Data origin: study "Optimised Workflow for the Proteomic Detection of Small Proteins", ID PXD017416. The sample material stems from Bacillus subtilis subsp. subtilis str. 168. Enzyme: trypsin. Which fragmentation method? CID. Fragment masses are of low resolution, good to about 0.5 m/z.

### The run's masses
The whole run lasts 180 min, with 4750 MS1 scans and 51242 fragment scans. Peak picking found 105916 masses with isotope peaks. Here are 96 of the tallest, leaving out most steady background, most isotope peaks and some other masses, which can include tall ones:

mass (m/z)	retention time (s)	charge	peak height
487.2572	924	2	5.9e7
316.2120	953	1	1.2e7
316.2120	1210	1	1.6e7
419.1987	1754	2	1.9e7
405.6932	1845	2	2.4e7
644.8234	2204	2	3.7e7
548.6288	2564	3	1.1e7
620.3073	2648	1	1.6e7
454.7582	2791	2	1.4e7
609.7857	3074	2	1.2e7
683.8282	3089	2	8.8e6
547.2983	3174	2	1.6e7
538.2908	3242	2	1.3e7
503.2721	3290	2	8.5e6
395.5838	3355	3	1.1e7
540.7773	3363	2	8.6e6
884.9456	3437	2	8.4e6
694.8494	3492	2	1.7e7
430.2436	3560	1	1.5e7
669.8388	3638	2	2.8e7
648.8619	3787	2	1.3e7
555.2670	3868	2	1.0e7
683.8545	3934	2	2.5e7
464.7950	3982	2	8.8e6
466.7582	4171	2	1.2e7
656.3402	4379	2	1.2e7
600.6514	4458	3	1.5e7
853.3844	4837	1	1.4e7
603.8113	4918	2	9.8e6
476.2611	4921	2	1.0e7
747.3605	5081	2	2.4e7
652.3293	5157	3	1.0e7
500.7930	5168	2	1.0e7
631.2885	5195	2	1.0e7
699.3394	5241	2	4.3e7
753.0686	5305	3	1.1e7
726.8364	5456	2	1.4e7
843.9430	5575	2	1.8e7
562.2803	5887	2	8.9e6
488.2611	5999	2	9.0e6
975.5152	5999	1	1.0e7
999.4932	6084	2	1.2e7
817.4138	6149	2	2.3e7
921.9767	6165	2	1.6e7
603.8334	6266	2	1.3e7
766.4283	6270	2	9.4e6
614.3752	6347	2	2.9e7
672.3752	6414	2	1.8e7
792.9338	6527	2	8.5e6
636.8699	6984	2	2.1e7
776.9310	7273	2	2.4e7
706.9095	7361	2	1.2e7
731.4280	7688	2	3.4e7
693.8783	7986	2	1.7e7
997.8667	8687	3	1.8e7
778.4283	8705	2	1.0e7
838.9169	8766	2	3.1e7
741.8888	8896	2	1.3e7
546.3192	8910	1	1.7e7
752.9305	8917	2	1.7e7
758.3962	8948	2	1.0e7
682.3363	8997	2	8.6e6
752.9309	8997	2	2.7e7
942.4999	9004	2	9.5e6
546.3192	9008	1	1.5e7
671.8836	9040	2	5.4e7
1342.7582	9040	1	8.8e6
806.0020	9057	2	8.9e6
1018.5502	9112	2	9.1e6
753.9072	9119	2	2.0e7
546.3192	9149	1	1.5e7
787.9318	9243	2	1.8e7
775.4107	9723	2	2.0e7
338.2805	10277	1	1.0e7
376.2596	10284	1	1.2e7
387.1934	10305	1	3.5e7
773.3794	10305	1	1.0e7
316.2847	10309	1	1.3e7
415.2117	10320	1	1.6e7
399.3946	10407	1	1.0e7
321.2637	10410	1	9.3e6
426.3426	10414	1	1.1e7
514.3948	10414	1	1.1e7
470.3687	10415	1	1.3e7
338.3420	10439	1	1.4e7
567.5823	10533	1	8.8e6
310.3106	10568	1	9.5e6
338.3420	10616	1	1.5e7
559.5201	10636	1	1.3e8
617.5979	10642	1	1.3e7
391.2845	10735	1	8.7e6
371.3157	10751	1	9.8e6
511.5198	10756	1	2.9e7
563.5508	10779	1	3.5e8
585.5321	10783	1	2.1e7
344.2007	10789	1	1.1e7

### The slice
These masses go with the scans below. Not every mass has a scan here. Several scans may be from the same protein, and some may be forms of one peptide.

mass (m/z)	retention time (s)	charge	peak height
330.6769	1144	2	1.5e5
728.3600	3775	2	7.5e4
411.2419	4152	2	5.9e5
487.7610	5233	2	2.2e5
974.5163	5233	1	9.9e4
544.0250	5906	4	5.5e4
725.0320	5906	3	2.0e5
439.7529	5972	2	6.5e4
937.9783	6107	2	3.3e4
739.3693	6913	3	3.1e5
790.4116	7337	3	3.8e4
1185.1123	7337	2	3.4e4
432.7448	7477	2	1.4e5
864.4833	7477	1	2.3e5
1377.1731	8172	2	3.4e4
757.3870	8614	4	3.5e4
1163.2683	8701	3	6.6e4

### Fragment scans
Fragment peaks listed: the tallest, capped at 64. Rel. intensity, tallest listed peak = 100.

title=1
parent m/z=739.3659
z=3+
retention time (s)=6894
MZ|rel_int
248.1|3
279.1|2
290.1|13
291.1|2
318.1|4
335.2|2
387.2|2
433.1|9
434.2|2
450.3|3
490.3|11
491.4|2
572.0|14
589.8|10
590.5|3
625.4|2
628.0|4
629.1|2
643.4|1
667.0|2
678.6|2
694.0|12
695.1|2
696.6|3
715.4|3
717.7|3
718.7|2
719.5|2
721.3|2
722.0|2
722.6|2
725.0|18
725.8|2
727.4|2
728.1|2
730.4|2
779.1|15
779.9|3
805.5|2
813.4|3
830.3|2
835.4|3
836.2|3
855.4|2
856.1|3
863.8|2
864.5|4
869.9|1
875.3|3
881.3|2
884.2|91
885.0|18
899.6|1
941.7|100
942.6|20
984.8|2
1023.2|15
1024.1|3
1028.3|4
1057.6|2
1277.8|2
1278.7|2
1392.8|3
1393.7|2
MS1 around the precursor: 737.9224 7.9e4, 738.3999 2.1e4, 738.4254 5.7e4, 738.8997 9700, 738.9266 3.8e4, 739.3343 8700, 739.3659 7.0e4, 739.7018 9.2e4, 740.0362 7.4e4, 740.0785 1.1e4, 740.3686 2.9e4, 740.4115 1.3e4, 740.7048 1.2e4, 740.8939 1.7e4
Candidate peptides:
- (carb)-KYDPLAVEDSRFFDIETK - favoured
- K(carb)YDPLAVEDSRFFDIETK - outside chance
The fragments leave the site open.
Protein: Polyamine aminopropyltransferase (speE, P70998)
Annotated peaks (top candidate):
248.1 y2
318.1 b2-NH3
335.2 b2
433.1 b3-NH3
434.2 b3-NH3 isotope
490.3 y4
491.4 y4 isotope
572.0 y9^2
589.8 y15^3
694.0 y11^2
779.1 y13^2
813.4 b7-NH3
830.3 b7
835.4 y14^2
884.2 y15^2
941.7 y16^2
1023.2 y17^2

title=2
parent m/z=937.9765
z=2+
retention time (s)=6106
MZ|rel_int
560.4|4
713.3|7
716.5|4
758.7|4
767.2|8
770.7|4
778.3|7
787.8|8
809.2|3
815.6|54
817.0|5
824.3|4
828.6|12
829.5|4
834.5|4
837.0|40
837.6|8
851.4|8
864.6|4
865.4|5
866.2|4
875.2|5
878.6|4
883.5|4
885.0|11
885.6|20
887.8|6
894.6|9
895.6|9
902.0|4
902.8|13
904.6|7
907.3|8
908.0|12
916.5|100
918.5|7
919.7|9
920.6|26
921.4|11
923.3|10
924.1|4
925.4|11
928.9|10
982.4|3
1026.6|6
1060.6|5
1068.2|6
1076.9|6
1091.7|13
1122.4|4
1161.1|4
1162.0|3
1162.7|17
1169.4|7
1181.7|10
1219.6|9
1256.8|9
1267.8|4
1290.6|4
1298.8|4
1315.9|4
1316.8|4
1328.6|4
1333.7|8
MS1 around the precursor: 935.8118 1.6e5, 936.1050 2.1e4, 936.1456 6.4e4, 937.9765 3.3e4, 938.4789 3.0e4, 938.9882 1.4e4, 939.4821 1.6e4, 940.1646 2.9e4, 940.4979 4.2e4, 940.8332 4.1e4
Candidate peptides:
- SDPNQK(carb)AYITLLDEPK - probable
Protein: Tryptophan--tRNA ligase (trpS, P21656)
Annotated peaks:
713.3 b6
815.6 y7
837.0 y14^2
885.6 y15-H2O^2
894.6 y15^2
928.9 precursor-H2O^2
1060.6 b9
1091.7 y9
1162.7 y10
1256.8 b11-H2O
1315.9 y11-H2O
1333.7 y11

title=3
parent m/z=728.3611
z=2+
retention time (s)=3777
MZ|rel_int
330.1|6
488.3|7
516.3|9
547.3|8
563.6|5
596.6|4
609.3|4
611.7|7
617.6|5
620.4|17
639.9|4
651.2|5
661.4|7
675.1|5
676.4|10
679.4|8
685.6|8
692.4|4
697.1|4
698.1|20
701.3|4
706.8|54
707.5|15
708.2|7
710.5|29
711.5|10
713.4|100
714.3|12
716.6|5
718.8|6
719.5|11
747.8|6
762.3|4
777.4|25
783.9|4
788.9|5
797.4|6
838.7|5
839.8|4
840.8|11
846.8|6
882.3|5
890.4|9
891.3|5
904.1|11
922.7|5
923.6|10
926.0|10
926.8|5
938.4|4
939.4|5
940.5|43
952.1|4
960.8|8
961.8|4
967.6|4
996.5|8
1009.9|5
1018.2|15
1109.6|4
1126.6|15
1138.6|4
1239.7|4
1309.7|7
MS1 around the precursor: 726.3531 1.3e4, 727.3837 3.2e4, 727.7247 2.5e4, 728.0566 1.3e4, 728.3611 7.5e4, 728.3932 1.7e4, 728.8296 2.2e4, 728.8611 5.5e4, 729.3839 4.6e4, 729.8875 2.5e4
Candidate peptides:
- SELWYTEK(carb)QTK - favoured
Protein: Polyamine aminopropyltransferase (speE, P70998), if the peptide is right
Annotated peaks:
330.1 b3
488.3 a4
516.3 b4
547.3 y4
620.4 y9^2
661.4 b5-H2O
676.4 y5
679.4 b5
719.5 precursor-H2O^2
762.3 b6-H2O
777.4 y6
940.5 y7
1109.6 y8-NH3
1126.6 y8
1239.7 y9
1309.7 b10

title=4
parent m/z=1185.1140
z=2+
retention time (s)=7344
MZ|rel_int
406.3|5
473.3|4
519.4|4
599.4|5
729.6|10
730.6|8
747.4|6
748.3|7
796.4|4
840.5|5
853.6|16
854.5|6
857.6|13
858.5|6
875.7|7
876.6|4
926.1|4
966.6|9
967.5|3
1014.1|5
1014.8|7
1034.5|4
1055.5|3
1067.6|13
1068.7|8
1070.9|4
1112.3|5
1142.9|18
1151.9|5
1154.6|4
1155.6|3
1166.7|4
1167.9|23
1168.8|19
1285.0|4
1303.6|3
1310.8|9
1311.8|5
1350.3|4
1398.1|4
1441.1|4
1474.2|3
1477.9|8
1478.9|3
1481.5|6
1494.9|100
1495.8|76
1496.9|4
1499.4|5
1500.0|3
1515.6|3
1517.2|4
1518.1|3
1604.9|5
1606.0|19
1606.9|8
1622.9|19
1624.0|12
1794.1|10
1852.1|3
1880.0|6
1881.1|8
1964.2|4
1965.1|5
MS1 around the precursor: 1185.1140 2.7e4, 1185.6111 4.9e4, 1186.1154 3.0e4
Candidate peptides:
- QTIFSGIQPSGSVTLGNYIGAMK - secure
Protein: Tryptophan--tRNA ligase (trpS, P21656)
Annotated peaks:
406.3 y4
473.3 b4-NH3
519.4 y5
729.6 b7-H2O
747.4 b7
796.4 y7
853.6 y8
854.5 y8 isotope
857.6 b8-H2O
875.7 b8
876.6 b8 isotope
966.6 y9
967.5 y9 isotope
1014.1 y20^2
1067.6 y10
1068.7 y10 isotope
1070.9 y21^2
1166.7 y11
1310.8 y13
1311.8 y13 isotope
1477.9 y15-NH3
1478.9 y15-NH3 isotope
1494.9 y15
1495.8 y15 isotope
1500.0 b15-NH3
1604.9 y16-H2O
1606.0 y16-NH3
1606.9 y16-NH3 isotope
1622.9 y16
1624.0 y16 isotope
1880.0 y19
1881.1 y19 isotope
1964.2 b19

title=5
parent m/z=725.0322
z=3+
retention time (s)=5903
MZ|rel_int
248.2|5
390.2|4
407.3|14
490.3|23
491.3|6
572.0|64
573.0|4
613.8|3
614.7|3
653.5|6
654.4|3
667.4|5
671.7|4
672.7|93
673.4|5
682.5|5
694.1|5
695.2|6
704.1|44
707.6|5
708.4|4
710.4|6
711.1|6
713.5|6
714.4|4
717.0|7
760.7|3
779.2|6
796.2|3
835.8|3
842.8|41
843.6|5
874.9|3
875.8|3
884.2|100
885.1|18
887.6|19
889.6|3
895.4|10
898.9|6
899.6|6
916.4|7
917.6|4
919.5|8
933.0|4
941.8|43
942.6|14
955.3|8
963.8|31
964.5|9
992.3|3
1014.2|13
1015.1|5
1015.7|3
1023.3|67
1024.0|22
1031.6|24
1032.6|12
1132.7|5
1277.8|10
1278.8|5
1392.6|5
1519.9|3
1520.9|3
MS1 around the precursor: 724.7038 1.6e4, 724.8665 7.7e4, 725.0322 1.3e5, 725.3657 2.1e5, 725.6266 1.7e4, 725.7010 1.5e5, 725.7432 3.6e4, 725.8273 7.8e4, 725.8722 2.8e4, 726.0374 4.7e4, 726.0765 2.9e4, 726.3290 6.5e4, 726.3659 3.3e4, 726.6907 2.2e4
Candidate peptides:
- KYDPLAVEDSRFFDIETK - secure
Protein: Polyamine aminopropyltransferase (speE, P70998)
Annotated peaks:
248.2 y2
390.2 b3-NH3
407.3 b3
490.3 y4
491.3 y4 isotope
572.0 y9^2
694.1 y11^2
779.2 y13^2
835.8 y14^2
842.8 b14^2
884.2 y15^2
916.4 b8
917.6 b8 isotope
941.8 y16^2
955.3 b16-NH3^2
963.8 b16^2
1014.2 b17^2 or y17-H2O^2
1023.3 y17^2
1031.6 b9
1032.6 b9 isotope

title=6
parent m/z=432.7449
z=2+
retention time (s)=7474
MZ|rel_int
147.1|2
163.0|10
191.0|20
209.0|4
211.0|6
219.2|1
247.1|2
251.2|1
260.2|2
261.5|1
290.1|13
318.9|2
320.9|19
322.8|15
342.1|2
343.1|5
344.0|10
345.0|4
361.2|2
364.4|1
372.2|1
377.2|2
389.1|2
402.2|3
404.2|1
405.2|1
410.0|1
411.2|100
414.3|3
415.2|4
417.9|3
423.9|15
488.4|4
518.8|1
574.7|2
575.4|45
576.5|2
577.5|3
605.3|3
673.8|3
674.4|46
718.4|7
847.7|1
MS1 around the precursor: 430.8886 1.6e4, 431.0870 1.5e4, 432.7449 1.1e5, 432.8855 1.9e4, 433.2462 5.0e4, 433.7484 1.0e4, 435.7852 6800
Candidate peptides:
- (carb)-FVSDLIK - probable
Protein: Polyamine aminopropyltransferase (speE, P70998)
Annotated peaks:
147.1 y1
163.0 a1
191.0 b1
260.2 y2
290.1 b2
377.2 b3
423.9 precursor-H2O^2
488.4 y4
575.4 y5
576.5 y5 isotope
605.3 b5
674.4 y6
718.4 b6

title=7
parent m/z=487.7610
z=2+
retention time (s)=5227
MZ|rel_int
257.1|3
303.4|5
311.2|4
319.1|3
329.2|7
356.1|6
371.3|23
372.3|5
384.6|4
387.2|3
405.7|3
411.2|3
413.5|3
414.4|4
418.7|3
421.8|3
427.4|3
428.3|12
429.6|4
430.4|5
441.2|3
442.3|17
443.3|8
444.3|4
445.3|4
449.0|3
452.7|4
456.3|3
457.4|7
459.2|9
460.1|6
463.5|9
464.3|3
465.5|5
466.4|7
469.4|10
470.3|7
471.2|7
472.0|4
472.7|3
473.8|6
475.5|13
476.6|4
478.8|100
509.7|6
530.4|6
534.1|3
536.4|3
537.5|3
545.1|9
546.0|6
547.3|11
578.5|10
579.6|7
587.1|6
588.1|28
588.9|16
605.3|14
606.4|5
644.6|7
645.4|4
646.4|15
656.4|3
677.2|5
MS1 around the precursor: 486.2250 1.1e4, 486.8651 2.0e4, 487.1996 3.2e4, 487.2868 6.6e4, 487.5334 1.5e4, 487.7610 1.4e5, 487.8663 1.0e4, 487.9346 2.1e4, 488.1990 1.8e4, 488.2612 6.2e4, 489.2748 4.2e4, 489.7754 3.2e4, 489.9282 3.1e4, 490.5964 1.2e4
Candidate peptides:
- (carb)-ATLVDIDGK - probable
Protein: Polyamine aminopropyltransferase (speE, P70998)
Annotated peaks:
311.2 b3-H2O
319.1 y3
329.2 b3
428.3 b4
478.8 precursor-H2O^2
547.3 y5
646.4 y6
656.4 b6

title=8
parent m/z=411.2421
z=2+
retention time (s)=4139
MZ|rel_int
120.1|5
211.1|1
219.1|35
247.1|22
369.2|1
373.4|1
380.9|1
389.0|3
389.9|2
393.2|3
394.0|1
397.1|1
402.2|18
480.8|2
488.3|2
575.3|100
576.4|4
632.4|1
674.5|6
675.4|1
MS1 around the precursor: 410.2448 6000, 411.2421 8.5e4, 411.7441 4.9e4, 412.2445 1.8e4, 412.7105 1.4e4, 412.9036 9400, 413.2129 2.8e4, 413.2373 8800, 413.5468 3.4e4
Against scan 6, this peptide measures about 43.01 Da lighter. Shared peaks include scan 6's y5 and y6. Moved by the same mass: scan 6's b2 to 247.1.
Candidate peptides:
- FVSDLIK - secure
Protein: Polyamine aminopropyltransferase (speE, P70998)
Annotated peaks:
219.1 a2
247.1 b2
402.2 precursor-H2O^2
575.3 y5
576.4 y5 isotope
674.5 y6

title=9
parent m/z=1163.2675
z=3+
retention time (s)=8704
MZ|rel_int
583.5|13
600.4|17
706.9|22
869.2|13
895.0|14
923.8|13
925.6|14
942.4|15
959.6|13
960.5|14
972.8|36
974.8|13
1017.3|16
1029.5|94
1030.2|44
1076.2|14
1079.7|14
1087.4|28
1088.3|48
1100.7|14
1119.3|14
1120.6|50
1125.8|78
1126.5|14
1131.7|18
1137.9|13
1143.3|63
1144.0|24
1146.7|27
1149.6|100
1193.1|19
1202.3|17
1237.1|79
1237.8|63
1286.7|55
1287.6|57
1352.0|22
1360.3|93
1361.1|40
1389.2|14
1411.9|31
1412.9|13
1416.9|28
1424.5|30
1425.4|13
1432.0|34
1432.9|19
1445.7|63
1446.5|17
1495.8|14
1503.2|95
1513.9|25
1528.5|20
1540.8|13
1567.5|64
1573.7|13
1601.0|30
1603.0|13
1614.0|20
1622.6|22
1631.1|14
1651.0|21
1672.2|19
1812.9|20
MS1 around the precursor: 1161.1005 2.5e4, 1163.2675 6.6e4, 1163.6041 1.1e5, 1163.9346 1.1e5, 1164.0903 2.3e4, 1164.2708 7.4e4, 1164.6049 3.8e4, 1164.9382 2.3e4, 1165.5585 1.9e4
Candidate peptides:
- (carb)-ALKEDGIFVAQTDNPWFTPELITNVQRDVK - outside chance
Protein: Polyamine aminopropyltransferase (speE, P70998), if the peptide is right
Annotated peaks:
600.4 b5
923.8 y15^2
959.6 y8
1029.5 y17^2
1030.2 b18-H2O^2
1143.3 b20-H2O^2
1237.1 y21^2
1411.9 y12
1412.9 y12 isotope
1432.0 b13
1432.9 b13 isotope
1631.1 y28^2

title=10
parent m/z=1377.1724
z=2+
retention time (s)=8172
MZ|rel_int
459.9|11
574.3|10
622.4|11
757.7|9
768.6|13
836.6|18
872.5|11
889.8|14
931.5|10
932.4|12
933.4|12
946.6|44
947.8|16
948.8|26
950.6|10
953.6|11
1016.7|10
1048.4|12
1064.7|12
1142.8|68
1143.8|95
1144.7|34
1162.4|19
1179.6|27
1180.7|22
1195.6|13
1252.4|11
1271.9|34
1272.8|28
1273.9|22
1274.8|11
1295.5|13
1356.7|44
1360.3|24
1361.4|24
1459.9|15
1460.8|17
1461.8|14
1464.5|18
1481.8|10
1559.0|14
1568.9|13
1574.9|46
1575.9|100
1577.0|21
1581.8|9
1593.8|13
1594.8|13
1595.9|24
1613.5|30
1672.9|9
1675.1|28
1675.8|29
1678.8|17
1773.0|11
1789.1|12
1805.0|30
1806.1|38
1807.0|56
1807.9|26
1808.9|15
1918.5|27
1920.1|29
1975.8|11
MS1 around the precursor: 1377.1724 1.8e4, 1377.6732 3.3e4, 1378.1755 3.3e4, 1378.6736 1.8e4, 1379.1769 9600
Candidate peptides:
- SENQYDVIMVDSTEPVGPAVNLFTK - probable
Protein: Polyamine aminopropyltransferase (speE, P70998)
Annotated peaks:
622.4 b5 or y5
872.5 y8-NH3
931.5 b8-H2O
946.6 y9
947.8 y9 isotope
950.6 y18-H2O^2
1142.8 y11
1179.6 b10
1180.7 b10 isotope
1271.9 y12
1272.8 y12 isotope
1459.9 y14
1460.8 y14 isotope
1574.9 y15
1593.8 b14-H2O
1805.0 y17
1806.1 y17 isotope
1807.9 b16
1808.9 b16 isotope

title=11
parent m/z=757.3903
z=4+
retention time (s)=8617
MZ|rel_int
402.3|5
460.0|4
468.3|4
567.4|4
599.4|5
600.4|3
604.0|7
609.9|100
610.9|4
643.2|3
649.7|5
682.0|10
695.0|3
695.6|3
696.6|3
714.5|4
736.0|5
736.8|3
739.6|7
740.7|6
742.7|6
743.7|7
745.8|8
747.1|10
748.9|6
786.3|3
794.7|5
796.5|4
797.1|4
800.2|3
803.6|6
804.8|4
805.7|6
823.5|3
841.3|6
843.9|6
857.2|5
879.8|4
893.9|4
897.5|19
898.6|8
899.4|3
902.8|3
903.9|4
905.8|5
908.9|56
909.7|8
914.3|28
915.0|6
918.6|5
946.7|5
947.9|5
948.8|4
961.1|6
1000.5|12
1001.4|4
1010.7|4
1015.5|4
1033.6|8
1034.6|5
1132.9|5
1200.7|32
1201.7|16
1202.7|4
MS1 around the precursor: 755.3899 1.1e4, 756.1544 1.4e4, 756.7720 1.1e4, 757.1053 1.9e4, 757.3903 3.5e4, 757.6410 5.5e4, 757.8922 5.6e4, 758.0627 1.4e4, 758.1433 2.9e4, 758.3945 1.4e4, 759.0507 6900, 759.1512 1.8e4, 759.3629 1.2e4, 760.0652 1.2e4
Candidate peptides:
- (carb)-FLPSIAGKLDDPRVDVQVDDGFMHIAK - outside chance
Protein: Polyamine aminopropyltransferase (speE, P70998), if the peptide is right
Annotated peaks:
468.3 y4
599.4 y5
609.9 y16^3
803.6 y7
804.8 y7 isotope
908.9 y25^3
914.3 y16^2
918.6 y8
1033.6 y9
1034.6 y9 isotope
1200.7 b11
1201.7 b11 isotope

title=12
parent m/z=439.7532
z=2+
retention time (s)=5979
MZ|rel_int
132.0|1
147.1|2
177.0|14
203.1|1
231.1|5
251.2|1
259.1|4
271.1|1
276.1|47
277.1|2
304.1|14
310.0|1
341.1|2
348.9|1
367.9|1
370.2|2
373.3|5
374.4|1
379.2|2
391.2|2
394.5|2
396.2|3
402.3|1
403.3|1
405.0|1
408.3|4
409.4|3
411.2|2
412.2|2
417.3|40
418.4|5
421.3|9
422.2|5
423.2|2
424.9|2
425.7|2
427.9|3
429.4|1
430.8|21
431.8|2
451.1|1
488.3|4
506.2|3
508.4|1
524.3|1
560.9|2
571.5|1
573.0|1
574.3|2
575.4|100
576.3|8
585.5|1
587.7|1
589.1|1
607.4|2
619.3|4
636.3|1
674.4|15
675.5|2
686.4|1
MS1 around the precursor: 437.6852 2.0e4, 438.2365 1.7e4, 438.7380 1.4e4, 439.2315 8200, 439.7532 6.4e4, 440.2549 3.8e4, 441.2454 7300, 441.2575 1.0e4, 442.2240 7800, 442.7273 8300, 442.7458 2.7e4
Relative to scan 8, this peptide measures about 57.02 Da heavier. Recurring here: that scan's y5 and y6. Shifted by that mass: that scan's b2 to 304.1.
Candidate peptides:
- (cam)-FVSDLIK - probable
Protein: Polyamine aminopropyltransferase (speE, P70998)
Annotated peaks:
177.0 a1
276.1 a2
304.1 b2
373.3 y3
374.4 y3 isotope
430.8 precursor-H2O^2
506.2 b4
575.4 y5
576.3 y5 isotope
619.3 b5
674.4 y6
675.5 y6 isotope

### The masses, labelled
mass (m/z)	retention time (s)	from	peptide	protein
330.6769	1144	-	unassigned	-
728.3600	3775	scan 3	SELWYTEK(carb)QTK (uncertain)	speE, if the peptide is right
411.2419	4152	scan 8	FVSDLIK	speE
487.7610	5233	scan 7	(carb)-ATLVDIDGK	speE
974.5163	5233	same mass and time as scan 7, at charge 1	(carb)-ATLVDIDGK	speE
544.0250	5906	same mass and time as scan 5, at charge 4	KYDPLAVEDSRFFDIETK	speE
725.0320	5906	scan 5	KYDPLAVEDSRFFDIETK	speE
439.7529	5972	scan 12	(cam)-FVSDLIK	speE
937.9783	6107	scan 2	SDPNQK(carb)AYITLLDEPK	trpS
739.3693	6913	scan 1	(carb)-KYDPLAVEDSRFFDIETK (site uncertain)	speE
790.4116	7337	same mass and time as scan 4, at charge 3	QTIFSGIQPSGSVTLGNYIGAMK	trpS
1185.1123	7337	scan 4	QTIFSGIQPSGSVTLGNYIGAMK	trpS
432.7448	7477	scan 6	(carb)-FVSDLIK	speE
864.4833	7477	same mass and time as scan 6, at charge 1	(carb)-FVSDLIK	speE
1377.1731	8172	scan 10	SENQYDVIMVDSTEPVGPAVNLFTK	speE
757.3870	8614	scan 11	(carb)-FLPSIAGKLDDPRVDVQVDDGFMHIAK (only a guess)	speE, if the peptide is right
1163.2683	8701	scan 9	(carb)-ALKEDGIFVAQTDNPWFTPELITNVQRDVK (only a guess)	speE, if the peptide is right

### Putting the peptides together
- Scans 1, 5, 6, 7, 8, 10 and 12: 4 peptides of Polyamine aminopropyltransferase (speE, P70998). These scans cover residues 103-111, 146-170, 237-254 and 270-276 of its 276 residues. Scans 3, 9 and 11 may belong here too.
- Scans 2 and 4: 2 peptides of Tryptophan--tRNA ligase (trpS, P21656). These scans cover residues 3-25 and 197-212 of its 330 residues.